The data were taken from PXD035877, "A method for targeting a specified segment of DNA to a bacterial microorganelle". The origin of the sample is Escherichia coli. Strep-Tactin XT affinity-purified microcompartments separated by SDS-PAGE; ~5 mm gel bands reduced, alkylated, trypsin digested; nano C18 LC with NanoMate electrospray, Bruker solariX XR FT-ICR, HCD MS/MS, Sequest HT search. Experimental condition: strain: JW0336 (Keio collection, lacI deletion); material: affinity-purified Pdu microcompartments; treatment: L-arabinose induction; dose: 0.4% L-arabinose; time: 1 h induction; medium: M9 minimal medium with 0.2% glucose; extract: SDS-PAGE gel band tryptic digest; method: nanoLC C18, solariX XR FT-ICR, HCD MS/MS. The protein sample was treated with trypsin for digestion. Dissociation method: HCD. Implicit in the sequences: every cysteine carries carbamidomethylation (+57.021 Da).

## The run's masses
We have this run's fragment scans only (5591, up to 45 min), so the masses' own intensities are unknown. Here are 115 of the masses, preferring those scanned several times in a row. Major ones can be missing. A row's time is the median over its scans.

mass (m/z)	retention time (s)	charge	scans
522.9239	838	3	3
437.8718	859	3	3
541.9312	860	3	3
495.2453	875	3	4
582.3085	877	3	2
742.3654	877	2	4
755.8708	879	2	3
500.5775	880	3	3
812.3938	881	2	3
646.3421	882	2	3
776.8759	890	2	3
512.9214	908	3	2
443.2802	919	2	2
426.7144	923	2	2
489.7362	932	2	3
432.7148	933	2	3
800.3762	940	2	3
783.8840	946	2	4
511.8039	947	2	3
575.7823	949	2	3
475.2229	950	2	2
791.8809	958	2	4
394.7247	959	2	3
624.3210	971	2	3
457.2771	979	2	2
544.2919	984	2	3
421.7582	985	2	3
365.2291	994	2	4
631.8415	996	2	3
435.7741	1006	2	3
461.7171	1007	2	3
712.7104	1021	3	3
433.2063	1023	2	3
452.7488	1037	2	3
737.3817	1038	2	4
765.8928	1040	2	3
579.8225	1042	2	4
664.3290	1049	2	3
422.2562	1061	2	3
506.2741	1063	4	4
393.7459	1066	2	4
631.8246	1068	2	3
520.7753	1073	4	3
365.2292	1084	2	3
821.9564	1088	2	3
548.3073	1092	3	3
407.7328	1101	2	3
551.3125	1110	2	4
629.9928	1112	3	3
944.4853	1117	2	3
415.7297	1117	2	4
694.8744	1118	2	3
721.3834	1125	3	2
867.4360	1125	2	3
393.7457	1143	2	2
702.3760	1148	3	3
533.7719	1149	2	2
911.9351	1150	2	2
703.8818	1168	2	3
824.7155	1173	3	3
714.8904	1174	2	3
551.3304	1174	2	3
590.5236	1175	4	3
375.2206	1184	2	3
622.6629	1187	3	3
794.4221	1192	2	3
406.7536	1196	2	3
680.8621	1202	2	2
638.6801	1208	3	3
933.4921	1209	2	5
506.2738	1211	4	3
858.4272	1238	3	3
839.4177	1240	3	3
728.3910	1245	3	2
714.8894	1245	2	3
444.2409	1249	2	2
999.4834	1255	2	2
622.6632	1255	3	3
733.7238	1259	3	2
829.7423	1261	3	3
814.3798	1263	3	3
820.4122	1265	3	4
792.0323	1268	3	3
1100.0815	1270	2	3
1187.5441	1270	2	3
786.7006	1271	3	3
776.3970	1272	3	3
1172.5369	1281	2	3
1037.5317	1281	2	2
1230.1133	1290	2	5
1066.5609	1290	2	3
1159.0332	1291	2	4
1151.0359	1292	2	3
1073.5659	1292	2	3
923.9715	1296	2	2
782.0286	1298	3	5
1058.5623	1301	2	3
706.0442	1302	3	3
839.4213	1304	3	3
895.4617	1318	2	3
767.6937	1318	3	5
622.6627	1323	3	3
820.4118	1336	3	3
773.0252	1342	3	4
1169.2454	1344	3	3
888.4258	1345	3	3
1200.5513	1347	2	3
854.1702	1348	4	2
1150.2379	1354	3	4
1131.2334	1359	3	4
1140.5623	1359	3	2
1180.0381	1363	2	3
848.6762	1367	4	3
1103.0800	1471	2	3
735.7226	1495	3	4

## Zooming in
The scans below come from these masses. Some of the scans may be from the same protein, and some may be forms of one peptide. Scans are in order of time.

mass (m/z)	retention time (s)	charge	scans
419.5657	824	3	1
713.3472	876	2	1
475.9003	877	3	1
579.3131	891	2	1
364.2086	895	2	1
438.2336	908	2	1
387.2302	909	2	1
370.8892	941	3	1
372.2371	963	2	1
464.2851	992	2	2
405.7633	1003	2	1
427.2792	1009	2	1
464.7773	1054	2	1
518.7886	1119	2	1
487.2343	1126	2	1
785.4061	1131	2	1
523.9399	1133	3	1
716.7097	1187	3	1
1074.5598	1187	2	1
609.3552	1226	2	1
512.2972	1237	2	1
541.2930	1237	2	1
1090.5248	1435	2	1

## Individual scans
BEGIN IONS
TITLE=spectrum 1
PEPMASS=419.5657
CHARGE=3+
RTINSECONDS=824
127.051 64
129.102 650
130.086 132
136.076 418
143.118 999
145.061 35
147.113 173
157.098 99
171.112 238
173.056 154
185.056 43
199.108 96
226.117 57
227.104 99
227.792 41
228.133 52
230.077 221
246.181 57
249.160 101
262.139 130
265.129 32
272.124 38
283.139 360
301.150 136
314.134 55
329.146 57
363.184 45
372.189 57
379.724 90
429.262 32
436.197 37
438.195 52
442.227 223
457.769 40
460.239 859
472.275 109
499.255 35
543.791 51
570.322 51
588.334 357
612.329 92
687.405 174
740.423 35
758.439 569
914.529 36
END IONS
Candidate: AVGDGVAVKPTDK, 99%
Matched peaks: 143.118 = a2, 460.239 = y4, 129.102 = y1-18, 758.439 = y7, 588.334 = y5, 171.112 = b2, 442.227 = y4-18, 230.077 = internal-GDG, 687.405 = y6, 147.113 = y1, 173.056 = internal-GD, 130.086 = y1-17, 262.139 = y2, 157.098 = internal-VG, 199.108 = internal-PT, 379.724 = y7(2+), 329.146 = internal-VGDG, 314.134 = internal-PTD, 228.133 = b3, 543.791 = y11(2+), 570.322 = y5-18, 363.184 = y3, 457.769 = y9(2+), 272.124 = internal-VGD, 914.529 = y9, 499.255 = b6, 740.423 = y7-18, 145.061 = internal-GD-28, 429.262 = y8(2+)

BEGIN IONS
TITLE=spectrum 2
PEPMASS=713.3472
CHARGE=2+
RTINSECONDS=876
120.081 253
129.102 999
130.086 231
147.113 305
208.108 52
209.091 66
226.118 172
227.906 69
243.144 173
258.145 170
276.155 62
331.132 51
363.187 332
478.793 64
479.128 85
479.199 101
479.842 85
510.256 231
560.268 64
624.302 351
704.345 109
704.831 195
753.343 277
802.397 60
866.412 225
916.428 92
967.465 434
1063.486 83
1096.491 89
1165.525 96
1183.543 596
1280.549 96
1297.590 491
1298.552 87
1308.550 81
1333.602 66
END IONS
Candidate: KNSETLENFSEK, 99%
Matched peaks: 129.102 = y1-18, 1183.543 = y10, 1297.590 = y11, 967.465 = y8, 624.302 = y5, 363.187 = y3, 147.113 = y1, 753.343 = y6, 120.081 = imm(F), 130.086 = y1-17, 510.256 = y4, 866.412 = y7, 704.831 = precursor-17(2+), 243.144 = b2, 226.118 = b2-17, 258.145 = y2-18, 704.345 = precursor-18(2+), 1165.525 = y10-18, 1280.549 = y11-17, 916.428 = b8, 1063.486 = b9, 560.268 = b5, 276.155 = y2, 802.397 = b7

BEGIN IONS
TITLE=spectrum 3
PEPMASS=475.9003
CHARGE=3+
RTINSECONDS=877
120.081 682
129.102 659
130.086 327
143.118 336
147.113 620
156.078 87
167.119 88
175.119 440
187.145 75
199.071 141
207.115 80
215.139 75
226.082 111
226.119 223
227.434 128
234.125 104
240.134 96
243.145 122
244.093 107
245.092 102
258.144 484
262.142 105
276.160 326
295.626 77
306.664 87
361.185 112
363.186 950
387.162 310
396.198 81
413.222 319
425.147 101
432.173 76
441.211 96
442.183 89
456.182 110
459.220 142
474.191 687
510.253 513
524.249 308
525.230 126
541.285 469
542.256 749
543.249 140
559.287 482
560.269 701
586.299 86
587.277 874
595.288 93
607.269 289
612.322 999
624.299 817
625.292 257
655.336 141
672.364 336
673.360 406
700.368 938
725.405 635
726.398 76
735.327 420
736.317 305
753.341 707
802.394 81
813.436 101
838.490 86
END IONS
Same neutral mass as scan 2, in a different charge state and at about the same time. The peaks in common include that scan's b5, b7, y1, y2, y3, y4, y5 and y6.
Candidate: KNSETLENFSEK, 99%
Matched peaks: 363.186 = y3, 624.299 = y5, 542.256 = b5-18, 753.341 = y6, 560.269 = b5, 120.081 = imm(F), 129.102 = y1-18, 147.113 = y1, 510.253 = y4, 258.144 = y2-18, 735.327 = y6-18, 673.360 = b6, 130.086 = y1-17, 276.160 = y2, 736.317 = y6-17, 607.269 = y5-17, 226.119 = b2-17, 459.220 = b4, 655.336 = b6-18, 243.145 = b2, 226.082 = internal-EN-18, 244.093 = internal-EN, 441.211 = b4-18, 802.394 = b7, 432.173 = internal-NSET, 215.139 = internal-TL, 187.145 = internal-TL-28

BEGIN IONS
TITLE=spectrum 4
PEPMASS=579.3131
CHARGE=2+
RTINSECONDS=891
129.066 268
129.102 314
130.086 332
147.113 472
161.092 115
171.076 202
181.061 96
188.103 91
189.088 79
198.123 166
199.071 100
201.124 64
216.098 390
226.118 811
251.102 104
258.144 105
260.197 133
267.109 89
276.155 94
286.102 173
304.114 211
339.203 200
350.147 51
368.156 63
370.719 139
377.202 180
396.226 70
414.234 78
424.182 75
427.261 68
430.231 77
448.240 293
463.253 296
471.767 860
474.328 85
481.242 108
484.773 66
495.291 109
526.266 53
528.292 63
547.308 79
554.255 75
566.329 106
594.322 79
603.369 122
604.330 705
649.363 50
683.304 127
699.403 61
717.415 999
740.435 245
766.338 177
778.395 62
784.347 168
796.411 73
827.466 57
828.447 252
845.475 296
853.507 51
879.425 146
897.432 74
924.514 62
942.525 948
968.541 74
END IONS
Candidate: TNPQLGVATEK, 99%
Matched peaks: 717.415 = y7, 942.525 = y9, 471.767 = y9(2+), 226.118 = internal-PQ, 604.330 = y6, 147.113 = y1, 216.098 = b2, 130.086 = y1-17, 129.102 = y1-18, 845.475 = y8, 463.253 = y9-17(2+), 448.240 = y4, 828.447 = y8-17, 339.203 = internal-PQL, 377.202 = y3, 198.123 = internal-PQ-28, 495.291 = internal-PQLGV, 566.329 = internal-PQLGVA, 258.144 = y2-18, 199.071 = b2-17, 276.155 = y2, 188.103 = a2, 547.308 = y5, 414.234 = y8-18(2+), 430.231 = y4-18, 424.182 = b4-17, 396.226 = internal-PQLG, 924.514 = y9-18, 699.403 = y7-18, 827.466 = y8-18

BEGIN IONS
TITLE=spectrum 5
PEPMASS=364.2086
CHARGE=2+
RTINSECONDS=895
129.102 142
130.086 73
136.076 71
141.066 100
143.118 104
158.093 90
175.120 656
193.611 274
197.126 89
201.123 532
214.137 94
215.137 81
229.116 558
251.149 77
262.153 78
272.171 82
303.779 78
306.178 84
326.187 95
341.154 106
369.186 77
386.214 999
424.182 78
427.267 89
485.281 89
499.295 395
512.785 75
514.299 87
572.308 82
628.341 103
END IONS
Candidate: VELPGGR, 95%
Matched peaks: 386.214 = y4, 175.120 = y1, 229.116 = b2, 201.123 = a2, 499.295 = y5, 193.611 = y4(2+), 628.341 = y6, 158.093 = y1-17, 369.186 = y4-17

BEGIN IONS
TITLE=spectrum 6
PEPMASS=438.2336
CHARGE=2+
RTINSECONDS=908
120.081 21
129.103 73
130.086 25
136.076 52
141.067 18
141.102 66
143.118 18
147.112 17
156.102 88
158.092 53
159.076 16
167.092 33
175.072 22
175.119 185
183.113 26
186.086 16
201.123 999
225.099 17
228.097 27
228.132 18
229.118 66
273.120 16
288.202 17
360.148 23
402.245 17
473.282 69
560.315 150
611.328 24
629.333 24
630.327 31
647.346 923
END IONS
Candidate: DISSANLR, 99%
Matched peaks: 201.123 = a2, 647.346 = y6, 175.119 = y1, 560.315 = y5, 473.282 = y4, 229.118 = b2, 158.092 = y1-17, 629.333 = y6-18, 360.148 = internal-SSAN, 175.072 = internal-SS, 228.132 = internal-NL, 141.067 = internal-SA-18, 402.245 = y3, 288.202 = y2, 186.086 = internal-AN, 273.120 = internal-SAN, 159.076 = internal-SA

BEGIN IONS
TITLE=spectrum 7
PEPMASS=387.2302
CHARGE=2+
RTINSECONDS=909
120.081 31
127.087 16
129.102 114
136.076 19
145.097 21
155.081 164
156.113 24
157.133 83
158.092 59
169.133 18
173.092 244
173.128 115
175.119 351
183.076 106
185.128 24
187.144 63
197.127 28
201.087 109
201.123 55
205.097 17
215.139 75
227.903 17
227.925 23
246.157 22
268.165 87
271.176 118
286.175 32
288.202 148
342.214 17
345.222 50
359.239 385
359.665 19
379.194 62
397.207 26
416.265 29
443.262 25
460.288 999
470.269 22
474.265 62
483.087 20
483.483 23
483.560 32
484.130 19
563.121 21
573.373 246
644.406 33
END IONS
Candidate: EAITAIR, 99%
Matched peaks: 460.288 = y4, 359.239 = y3, 175.119 = y1, 573.373 = y5, 173.092 = a2, 288.202 = y2, 271.176 = y2-17, 201.087 = b2, 183.076 = b2-18, 157.133 = internal-AI-28, 215.139 = internal-IT, 187.144 = internal-IT-28, 158.092 = y1-17, 644.406 = y6, 286.175 = a3, 197.127 = internal-IT-18, 397.207 = b4-18, 443.262 = y4-17, 185.128 = internal-AI, 342.214 = y3-17

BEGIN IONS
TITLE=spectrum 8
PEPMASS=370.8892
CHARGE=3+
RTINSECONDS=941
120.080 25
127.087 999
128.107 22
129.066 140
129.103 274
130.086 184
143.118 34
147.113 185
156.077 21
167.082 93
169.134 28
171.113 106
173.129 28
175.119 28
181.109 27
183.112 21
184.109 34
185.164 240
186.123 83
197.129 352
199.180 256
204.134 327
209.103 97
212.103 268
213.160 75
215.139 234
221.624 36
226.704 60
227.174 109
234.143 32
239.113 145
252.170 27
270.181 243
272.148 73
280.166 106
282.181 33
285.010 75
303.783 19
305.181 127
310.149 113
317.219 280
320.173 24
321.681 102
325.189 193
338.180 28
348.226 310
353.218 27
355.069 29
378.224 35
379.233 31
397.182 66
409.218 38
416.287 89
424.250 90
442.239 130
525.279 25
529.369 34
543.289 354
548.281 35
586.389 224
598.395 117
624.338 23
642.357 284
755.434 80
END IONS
Candidate: EILLVTHASK, 99%
Matched peaks: 543.289 = y5, 642.357 = y6, 129.103 = y1-18, 215.139 = a2, 147.113 = y1, 130.086 = y1-17, 442.239 = y4, 305.181 = y3, 310.149 = internal-THA, 321.681 = y6(2+), 755.434 = y7, 272.148 = y5(2+), 397.182 = internal-THAS, 409.218 = internal-VTHA, 221.624 = y4(2+), 378.224 = y7(2+), 234.143 = y2, 338.180 = internal-VTH, 525.279 = y5-18, 320.173 = internal-VTH-18, 624.338 = y6-18

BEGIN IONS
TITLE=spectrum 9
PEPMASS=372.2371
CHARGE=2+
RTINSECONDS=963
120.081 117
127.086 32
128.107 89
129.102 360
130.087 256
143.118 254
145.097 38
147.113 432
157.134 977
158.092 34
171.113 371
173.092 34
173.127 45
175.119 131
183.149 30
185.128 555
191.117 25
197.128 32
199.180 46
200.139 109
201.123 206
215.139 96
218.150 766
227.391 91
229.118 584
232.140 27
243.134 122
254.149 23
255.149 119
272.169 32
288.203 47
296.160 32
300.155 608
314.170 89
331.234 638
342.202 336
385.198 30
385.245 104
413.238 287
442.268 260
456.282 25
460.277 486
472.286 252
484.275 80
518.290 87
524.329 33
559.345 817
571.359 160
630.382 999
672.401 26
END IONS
Candidate: LAVELAK, 99%
Matched peaks: 630.382 = y6, 157.134 = a2, 559.345 = y5, 218.150 = y2, 331.234 = y3, 300.155 = internal-AVE, 229.118 = internal-VE, 185.128 = b2, 460.277 = y4, 147.113 = y1, 171.113 = internal-AV, 129.102 = y1-18, 342.202 = internal-VEL, 413.238 = b4, 442.268 = y4-18, 130.087 = y1-17, 143.118 = internal-AV-28, 201.123 = y2-17, 243.134 = internal-EL, 200.139 = y2-18, 385.245 = a4, 215.139 = internal-EL-28, 314.170 = internal-ELA, 296.160 = internal-ELA-18

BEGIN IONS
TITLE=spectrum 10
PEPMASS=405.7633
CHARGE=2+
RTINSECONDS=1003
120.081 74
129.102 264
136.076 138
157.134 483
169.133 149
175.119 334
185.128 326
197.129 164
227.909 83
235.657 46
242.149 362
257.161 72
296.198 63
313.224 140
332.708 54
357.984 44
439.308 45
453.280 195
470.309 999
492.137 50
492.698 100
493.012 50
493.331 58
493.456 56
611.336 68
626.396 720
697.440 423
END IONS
Candidate: LAGVPVVR, 99%
Matched peaks: 470.309 = y4, 626.396 = y6, 157.134 = a2, 697.440 = y7, 242.149 = b3, 175.119 = y1, 185.128 = b2, 453.280 = y4-17, 197.129 = internal-VP, 169.133 = internal-VP-28, 257.161 = y2-17, 296.198 = internal-VPV, 235.657 = y4(2+)

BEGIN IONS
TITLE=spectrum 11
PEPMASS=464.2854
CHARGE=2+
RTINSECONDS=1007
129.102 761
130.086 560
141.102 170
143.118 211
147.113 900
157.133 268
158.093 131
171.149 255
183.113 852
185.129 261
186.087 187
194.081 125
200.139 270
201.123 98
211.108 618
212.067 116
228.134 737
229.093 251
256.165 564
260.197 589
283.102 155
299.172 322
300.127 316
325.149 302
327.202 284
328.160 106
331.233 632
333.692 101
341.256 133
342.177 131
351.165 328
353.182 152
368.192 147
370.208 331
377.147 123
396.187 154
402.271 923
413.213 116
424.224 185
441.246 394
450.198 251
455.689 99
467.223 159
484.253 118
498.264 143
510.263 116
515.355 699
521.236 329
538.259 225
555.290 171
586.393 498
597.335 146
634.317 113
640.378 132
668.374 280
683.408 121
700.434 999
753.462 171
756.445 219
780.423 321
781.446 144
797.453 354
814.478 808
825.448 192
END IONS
Candidate: LNNALAAIK, 99%
Matched peaks: 700.434 = y7, 402.271 = y4, 147.113 = y1, 814.478 = y8, 129.102 = y1-18, 228.134 = b2, 515.355 = y5, 331.233 = y3, 211.108 = b2-17, 260.197 = y2, 256.165 = internal-ALA, 130.086 = y1-17, 586.393 = y6, 797.453 = y8-17, 370.208 = internal-NALA, 299.172 = internal-NAL, 325.149 = b3-17, 327.202 = internal-ALAA, 668.374 = b7, 200.139 = a2, 157.133 = internal-AL-28, 185.129 = internal-AL, 229.093 = internal-NN, 186.087 = internal-NA, 396.187 = b4-17, 597.335 = b6, 640.378 = a7, 342.177 = b3, 158.093 = internal-NA-28, 683.408 = y7-17, 413.213 = b4

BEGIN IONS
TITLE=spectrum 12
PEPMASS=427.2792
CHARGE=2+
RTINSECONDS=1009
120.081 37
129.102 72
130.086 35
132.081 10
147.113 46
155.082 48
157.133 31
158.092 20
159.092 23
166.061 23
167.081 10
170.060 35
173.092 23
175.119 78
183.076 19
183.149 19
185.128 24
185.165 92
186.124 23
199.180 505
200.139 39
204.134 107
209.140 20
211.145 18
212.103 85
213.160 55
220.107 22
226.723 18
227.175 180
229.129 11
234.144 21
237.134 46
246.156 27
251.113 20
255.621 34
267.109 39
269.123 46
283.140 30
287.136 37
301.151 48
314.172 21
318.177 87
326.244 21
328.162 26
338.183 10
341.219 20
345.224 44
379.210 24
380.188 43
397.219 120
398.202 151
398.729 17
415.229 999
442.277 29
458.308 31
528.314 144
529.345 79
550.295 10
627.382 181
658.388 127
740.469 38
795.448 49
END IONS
Candidate: IIVIPNGK, 99%
Matched peaks: 415.229 = y4, 199.180 = a2, 627.382 = y6, 227.175 = b2, 398.202 = y4-17, 528.314 = y5, 397.219 = y4-18, 204.134 = y2, 185.165 = internal-IV-28, 318.177 = y3, 212.103 = internal-PN, 129.102 = y1-18, 213.160 = internal-IV, 301.151 = y3-17, 147.113 = y1, 269.123 = internal-PNG, 740.469 = y7, 130.086 = y1-17, 186.124 = y2-18, 326.244 = b3, 183.149 = internal-IP-28, 211.145 = internal-IP
Likely also present: EAALVHEALVAR [z=3] - 175.119 = y1, 246.156 = y2, 345.224 = y3, 458.308 = y4, 529.345 = y5, 658.388 = y6, 795.448 = y7

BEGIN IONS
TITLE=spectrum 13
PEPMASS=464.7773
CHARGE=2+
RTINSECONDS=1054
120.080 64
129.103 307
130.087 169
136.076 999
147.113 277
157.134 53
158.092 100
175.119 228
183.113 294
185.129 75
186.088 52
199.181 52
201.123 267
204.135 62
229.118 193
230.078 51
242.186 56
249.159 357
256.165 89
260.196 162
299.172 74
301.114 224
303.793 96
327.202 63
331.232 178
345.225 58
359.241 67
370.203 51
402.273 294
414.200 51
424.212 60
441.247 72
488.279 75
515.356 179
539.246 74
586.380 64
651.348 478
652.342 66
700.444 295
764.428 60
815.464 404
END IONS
Against scan 11, the neutral mass is about 0.98 Da heavier. Recurring here: scan 11's y1, y2, y3, y4, y5 and y7. Moved by the same mass: scan 11's b2 to 229.118, b4 to 414.200, y8 to 815.464.
Candidate: LN[Deamidated]NALAAIK, 99%
Matched peaks: 651.348 = b7-18, 815.464 = y8, 129.103 = y1-18, 700.444 = y7, 402.273 = y4, 147.113 = y1, 201.123 = a2, 301.114 = internal-N[Deamidated]NA, 229.118 = b2, 515.356 = y5, 331.232 = y3, 130.087 = y1-17, 260.196 = y2, 158.092 = internal-NA-28, 256.165 = internal-ALA, 185.129 = internal-AL, 299.172 = internal-NAL, 652.342 = b7-17, 327.202 = internal-ALAA, 764.428 = b8-18, 242.186 = y2-18, 157.134 = internal-AL-28, 186.088 = internal-NA, 230.078 = internal-N[Deamidated]N, 414.200 = b4

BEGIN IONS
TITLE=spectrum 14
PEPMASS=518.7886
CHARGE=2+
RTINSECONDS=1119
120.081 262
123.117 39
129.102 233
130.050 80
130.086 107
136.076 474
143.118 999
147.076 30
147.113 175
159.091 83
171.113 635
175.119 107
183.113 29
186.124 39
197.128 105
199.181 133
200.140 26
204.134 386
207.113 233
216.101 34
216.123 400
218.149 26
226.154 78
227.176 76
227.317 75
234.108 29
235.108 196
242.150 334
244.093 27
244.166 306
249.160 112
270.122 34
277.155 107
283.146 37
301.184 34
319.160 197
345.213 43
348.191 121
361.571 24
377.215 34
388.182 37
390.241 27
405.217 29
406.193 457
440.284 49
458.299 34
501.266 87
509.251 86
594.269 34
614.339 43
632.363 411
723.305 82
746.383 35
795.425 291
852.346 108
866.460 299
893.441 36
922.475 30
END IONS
Candidate: GLAYIISDGK, 99%
Matched peaks: 143.118 = a2, 171.113 = b2, 136.076 = imm(Y), 406.193 = y4, 632.363 = y6, 204.134 = y2, 242.150 = b3, 866.460 = y8, 795.425 = y7, 129.102 = y1-18, 207.113 = internal-AY-28, 319.160 = y3, 235.108 = internal-AY, 147.113 = y1, 199.181 = internal-II-28, 348.191 = internal-LAY, 249.160 = internal-YI-28, 130.086 = y1-17, 277.155 = internal-YI, 501.266 = y5-18, 227.176 = internal-II, 186.124 = y2-18, 388.182 = y4-18, 377.215 = a4, 405.217 = b4, 390.241 = internal-YII

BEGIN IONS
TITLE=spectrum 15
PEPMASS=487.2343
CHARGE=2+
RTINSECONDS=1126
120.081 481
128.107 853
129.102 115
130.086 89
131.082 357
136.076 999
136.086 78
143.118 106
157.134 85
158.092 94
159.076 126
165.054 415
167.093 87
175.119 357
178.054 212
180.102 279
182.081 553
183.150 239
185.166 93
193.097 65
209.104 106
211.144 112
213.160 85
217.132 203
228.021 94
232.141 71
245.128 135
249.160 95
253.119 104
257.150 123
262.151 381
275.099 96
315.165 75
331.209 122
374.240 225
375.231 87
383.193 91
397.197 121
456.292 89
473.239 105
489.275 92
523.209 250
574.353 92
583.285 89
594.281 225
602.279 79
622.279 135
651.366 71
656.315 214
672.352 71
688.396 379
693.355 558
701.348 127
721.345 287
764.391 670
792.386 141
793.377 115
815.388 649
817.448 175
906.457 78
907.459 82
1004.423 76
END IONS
Candidate: no peptide assigned

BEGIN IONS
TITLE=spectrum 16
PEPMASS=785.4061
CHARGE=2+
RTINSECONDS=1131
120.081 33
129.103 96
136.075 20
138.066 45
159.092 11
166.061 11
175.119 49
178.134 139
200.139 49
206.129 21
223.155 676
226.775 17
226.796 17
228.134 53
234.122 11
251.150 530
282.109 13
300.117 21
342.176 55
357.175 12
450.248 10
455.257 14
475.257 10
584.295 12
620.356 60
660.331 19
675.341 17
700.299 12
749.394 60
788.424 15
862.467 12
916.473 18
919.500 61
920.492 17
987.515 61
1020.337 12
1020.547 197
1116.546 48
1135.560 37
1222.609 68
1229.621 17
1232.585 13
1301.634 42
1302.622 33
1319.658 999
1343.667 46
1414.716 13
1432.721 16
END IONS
Candidate: HLPSDTGIEVAFAGR, 99%
Matched peaks: 1319.658 = y13, 223.155 = a2, 251.150 = b2, 1020.547 = y10, 1222.609 = y12, 919.500 = y9, 620.356 = y6, 749.394 = y7, 175.119 = y1, 1301.634 = y13-18, 1135.560 = y11, 1302.622 = y13-17, 120.081 = imm(F), 300.117 = internal-PSD, 660.331 = y13(2+), 1432.721 = y14, 282.109 = internal-PSD-18, 1414.716 = y14-18, 862.467 = y8, 450.248 = y4

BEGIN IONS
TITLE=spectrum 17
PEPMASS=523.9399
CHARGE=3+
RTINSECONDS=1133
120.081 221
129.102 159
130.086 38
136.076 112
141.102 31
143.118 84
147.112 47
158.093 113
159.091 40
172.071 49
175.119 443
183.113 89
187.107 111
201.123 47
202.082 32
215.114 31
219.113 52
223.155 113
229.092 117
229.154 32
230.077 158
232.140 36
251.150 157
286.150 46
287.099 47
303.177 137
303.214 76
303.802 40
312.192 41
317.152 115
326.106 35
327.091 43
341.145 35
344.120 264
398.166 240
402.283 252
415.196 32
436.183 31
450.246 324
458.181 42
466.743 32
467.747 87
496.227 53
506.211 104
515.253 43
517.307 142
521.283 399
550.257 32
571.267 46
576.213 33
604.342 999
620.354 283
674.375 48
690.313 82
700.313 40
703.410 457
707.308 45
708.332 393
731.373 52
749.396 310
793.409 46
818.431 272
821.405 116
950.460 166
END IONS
The same neutral mass as scan 16, in a different charge state and at about the same time. The peaks in common include scan 16's b2, y1, y4, y6 and y7.
Candidate: HLPSDTGIEVAFAGR, 99%
Matched peaks: 175.119 = y1, 521.283 = y5, 708.332 = b7, 450.246 = y4, 749.396 = y7, 620.354 = y6, 120.081 = imm(F), 950.460 = b9, 251.150 = b2, 303.177 = y3, 821.405 = b8, 317.152 = b6-18(2+), 158.093 = y1-17, 223.155 = a2, 690.313 = b7-18, 219.113 = internal-AF, 286.150 = y3-17, 232.140 = y2, 550.257 = b5, 215.114 = y2-17

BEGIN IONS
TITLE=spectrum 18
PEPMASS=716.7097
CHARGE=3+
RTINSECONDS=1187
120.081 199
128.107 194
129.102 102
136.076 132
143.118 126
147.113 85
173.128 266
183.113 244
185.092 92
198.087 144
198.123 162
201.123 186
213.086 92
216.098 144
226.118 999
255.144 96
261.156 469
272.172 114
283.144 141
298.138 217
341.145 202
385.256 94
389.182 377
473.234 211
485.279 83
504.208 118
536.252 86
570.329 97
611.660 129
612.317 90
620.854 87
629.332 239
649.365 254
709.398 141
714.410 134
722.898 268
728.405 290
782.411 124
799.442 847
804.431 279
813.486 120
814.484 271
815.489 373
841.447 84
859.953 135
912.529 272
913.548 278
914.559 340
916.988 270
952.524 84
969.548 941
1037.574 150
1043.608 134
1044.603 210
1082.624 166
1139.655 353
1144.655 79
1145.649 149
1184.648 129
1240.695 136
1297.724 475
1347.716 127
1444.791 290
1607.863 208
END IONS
Candidate: VTDPQYFGTGLGIAVRPDNK, 99%
Matched peaks: 226.118 = internal-PQ, 969.548 = y9, 799.442 = y7, 1297.724 = y13, 261.156 = y2, 389.182 = internal-PQY, 1139.655 = y11, 728.405 = y6, 1444.791 = y14, 804.431 = y15(2+), 912.529 = y8, 916.988 = y17(2+), 722.898 = y14(2+), 173.128 = a2, 649.365 = y13(2+), 183.113 = b2-18, 629.332 = y5, 298.138 = b3-18, 473.234 = y4, 1607.863 = y15, 341.145 = internal-DPQ, 120.081 = imm(F), 201.123 = b2, 1082.624 = y10, 198.123 = internal-PQ-28, 198.087 = internal-GTG-18, 216.098 = internal-GTG, 1240.695 = y12, 859.953 = y16-17(2+), 136.076 = imm(Y), 611.660 = y17(3+), 782.411 = y7-17, 504.208 = internal-DPQY, 129.102 = y1-18, 570.329 = y11(2+), 213.086 = internal-DP, 185.092 = internal-DP-28, 620.854 = y12(2+), 536.252 = internal-PQYF, 147.113 = y1, 952.524 = y9-17, 485.279 = y9(2+)

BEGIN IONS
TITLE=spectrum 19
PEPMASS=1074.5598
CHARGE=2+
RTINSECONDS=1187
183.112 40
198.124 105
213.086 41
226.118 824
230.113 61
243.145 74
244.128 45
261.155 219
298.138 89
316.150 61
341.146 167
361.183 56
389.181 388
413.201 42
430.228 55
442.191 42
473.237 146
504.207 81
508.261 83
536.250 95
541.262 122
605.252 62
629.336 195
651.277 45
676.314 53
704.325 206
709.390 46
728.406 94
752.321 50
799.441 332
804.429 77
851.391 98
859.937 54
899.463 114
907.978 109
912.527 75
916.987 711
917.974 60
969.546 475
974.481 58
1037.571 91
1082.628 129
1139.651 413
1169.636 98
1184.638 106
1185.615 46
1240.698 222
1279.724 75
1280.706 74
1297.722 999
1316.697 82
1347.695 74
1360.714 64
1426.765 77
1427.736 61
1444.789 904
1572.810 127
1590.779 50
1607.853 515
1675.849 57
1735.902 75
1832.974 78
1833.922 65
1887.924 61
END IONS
Same neutral mass as scan 18, at another charge and at about the same time. The peaks in common include scan 18's y10, y11, y12, y13, y14, y15, y15(2+) and y17(2+).
Candidate: VTDPQYFGTGLGIAVRPDNK, 99%
Matched peaks: 1297.722 = y13, 1444.789 = y14, 226.118 = internal-PQ, 916.987 = y17(2+), 1607.853 = y15, 969.546 = y9, 1139.651 = y11, 389.181 = internal-PQY, 799.441 = y7, 1240.698 = y12, 261.155 = y2, 704.325 = b6, 629.336 = y5, 341.146 = internal-DPQ, 473.237 = y4, 1082.628 = y10, 541.262 = b5, 907.978 = y17-18(2+), 198.124 = internal-PQ-28, 851.391 = b7, 536.250 = internal-PQYF, 728.406 = y6, 298.138 = b3-18, 504.207 = internal-DPQY, 1832.974 = y17, 804.429 = y15(2+), 1426.765 = y14-18, 912.527 = y8, 1735.902 = y16, 243.145 = y2-18, 1280.706 = y13-17, 316.150 = b3, 859.937 = y16-17(2+), 244.128 = y2-17, 413.201 = b4, 442.191 = internal-TDPQ, 213.086 = internal-DP, 183.112 = b2-18

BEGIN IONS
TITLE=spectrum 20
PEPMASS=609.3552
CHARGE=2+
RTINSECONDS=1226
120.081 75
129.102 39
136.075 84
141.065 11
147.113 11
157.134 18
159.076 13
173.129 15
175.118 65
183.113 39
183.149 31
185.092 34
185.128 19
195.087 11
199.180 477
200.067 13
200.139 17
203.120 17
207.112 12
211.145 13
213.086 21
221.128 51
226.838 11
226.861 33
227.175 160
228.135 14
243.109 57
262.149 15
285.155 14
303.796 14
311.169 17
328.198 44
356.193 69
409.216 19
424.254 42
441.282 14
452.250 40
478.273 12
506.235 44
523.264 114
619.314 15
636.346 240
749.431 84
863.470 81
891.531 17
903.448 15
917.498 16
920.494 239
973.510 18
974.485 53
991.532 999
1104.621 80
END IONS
Candidate: IIAGNIINFSR, 99%
Matched peaks: 991.532 = y9, 199.180 = a2, 636.346 = y5, 920.494 = y8, 227.175 = b2, 523.264 = y4, 749.431 = y6, 863.470 = y7, 1104.621 = y10, 120.081 = imm(F), 356.193 = internal-IAGN, 175.118 = y1, 243.109 = internal-AGN, 506.235 = y4-17, 452.250 = b5-17, 185.128 = internal-IA, 409.216 = y3, 973.510 = y9-18, 157.134 = internal-IA-28, 200.139 = internal-NI-28, 262.149 = y2, 619.314 = y5-17, 228.135 = internal-NI, 285.155 = internal-GNI

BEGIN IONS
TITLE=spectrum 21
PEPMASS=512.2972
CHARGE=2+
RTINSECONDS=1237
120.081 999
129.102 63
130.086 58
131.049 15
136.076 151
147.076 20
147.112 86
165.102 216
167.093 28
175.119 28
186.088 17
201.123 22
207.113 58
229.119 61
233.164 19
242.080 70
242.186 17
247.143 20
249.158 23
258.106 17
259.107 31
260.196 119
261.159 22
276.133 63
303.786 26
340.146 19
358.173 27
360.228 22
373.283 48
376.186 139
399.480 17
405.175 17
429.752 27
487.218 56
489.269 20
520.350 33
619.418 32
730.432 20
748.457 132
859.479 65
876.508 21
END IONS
Candidate: FQEVFILK, 99%
Matched peaks: 120.081 = imm(F), 376.186 = internal-EVF, 748.457 = y6, 260.196 = y2, 147.112 = y1, 859.479 = b7-18, 129.102 = y1-18, 276.133 = b2, 229.119 = internal-EV, 130.086 = y1-17, 487.218 = b4-17, 373.283 = y3, 520.350 = y4, 619.418 = y5, 259.107 = b2-17, 429.752 = y7-18(2+), 358.173 = internal-EVF-18, 261.159 = internal-FI, 360.228 = internal-VFI, 201.123 = internal-EV-28, 876.508 = y7, 489.269 = internal-EVFI, 247.143 = internal-VF, 233.164 = internal-FI-28, 242.186 = y2-18, 405.175 = b3, 258.106 = internal-QE

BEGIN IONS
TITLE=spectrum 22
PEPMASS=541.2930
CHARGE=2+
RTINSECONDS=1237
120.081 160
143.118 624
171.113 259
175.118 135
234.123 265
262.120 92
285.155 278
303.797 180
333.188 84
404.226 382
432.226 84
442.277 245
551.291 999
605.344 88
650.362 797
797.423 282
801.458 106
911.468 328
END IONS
Candidate: GINFVFATGR, 99%
Matched peaks: 551.291 = y5, 650.362 = y6, 143.118 = a2, 404.226 = y4, 911.468 = y8, 797.423 = y7, 285.155 = b3, 234.123 = internal-NF-28, 171.113 = b2, 120.081 = imm(F), 175.118 = y1, 262.120 = internal-NF, 333.188 = y3, 432.226 = b4

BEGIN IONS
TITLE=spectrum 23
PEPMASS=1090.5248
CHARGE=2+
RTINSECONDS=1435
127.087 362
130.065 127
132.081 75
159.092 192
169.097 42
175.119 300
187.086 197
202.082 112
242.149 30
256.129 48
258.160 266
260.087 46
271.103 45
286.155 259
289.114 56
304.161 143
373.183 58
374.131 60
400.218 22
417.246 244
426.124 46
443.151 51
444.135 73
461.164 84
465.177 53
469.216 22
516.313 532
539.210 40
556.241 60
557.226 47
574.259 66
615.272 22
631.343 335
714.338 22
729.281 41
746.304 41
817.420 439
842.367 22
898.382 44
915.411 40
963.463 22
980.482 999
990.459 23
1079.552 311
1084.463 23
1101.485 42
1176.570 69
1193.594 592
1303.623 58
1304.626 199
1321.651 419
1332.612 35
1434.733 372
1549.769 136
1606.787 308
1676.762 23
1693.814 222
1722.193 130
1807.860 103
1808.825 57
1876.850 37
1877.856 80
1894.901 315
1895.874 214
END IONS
Candidate: VWSNSGDLQNVYWDVLER, 99%
Matched peaks: 980.482 = y7, 1193.594 = y9, 516.313 = y4, 817.420 = y6, 1321.651 = y10, 1434.733 = y11, 631.343 = y5, 1894.901 = y16, 1079.552 = y8, 1606.787 = y13, 175.119 = y1, 258.160 = a2, 286.155 = b2, 417.246 = y3, 1693.814 = y14, 1304.626 = y10-17, 159.092 = imm(W), 304.161 = y2, 1549.769 = y12, 202.082 = internal-SN, 1807.860 = y15, 1877.856 = y16-17, 1176.570 = y9-17, 574.259 = b5, 374.131 = internal-NSGD, 373.183 = b3, 289.114 = internal-SNS, 465.177 = internal-YWD, 260.087 = internal-SGD, 271.103 = internal-SNS-18, 1101.485 = b10, 729.281 = b7-17, 746.304 = b7, 242.149 = internal-LQ, 1084.463 = b10-17, 469.216 = b4-18, 963.463 = y7-17, 842.367 = b8-17, 400.218 = y3-17

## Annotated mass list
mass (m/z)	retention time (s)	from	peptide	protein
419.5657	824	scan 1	AVGDGVAVKPTDK	nagE
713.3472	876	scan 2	KNSETLENFSEK	oppC
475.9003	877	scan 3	KNSETLENFSEK	oppC
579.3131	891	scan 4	TNPQLGVATEK	artJ
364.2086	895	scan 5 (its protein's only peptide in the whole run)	VELPGGR	dapF (rests on one peptide)
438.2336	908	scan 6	DISSANLR	yggE
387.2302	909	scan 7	EAITAIR	lpxA
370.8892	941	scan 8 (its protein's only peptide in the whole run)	EILLVTHASK	galF (rests on one peptide)
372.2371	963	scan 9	LAVELAK	fabD
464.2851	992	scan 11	LNNALAAIK	artJ
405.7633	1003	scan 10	LAGVPVVR	araH
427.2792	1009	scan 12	IIVIPNGK	mscS
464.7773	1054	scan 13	LN[Deamidated]NALAAIK	artJ
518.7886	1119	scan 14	GLAYIISDGK	araH
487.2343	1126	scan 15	no label	-
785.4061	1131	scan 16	HLPSDTGIEVAFAGR	engB
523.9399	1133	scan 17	HLPSDTGIEVAFAGR	engB
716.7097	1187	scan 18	VTDPQYFGTGLGIAVRPDNK	artJ
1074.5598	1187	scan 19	VTDPQYFGTGLGIAVRPDNK	artJ
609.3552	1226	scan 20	IIAGNIINFSR	mscS
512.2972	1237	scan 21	FQEVFILK	rlmB
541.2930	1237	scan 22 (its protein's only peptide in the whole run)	GINFVFATGR	yigL (rests on one peptide)
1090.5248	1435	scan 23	VWSNSGDLQNVYWDVLER	mscS

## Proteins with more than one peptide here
- Scans 4, 11, 13, 18 and 19: 3 peptides of ABC transporter arginine-binding protein 1 (artJ, P30860). These scans cover residues 184-214 and 220-228 of its 243 residues.
- Scans 10 and 14: 2 peptides of L-arabinose transport system permease protein AraH (araH, P0AE26). These scans cover residues 144-153 and 212-219 of its 328 residues.
- Scans 12, 20 and 23: 3 peptides of Small-conductance mechanosensitive channel (mscS, P0C0S2). These scans cover residues 162-180 and 239-256 of its 286 residues.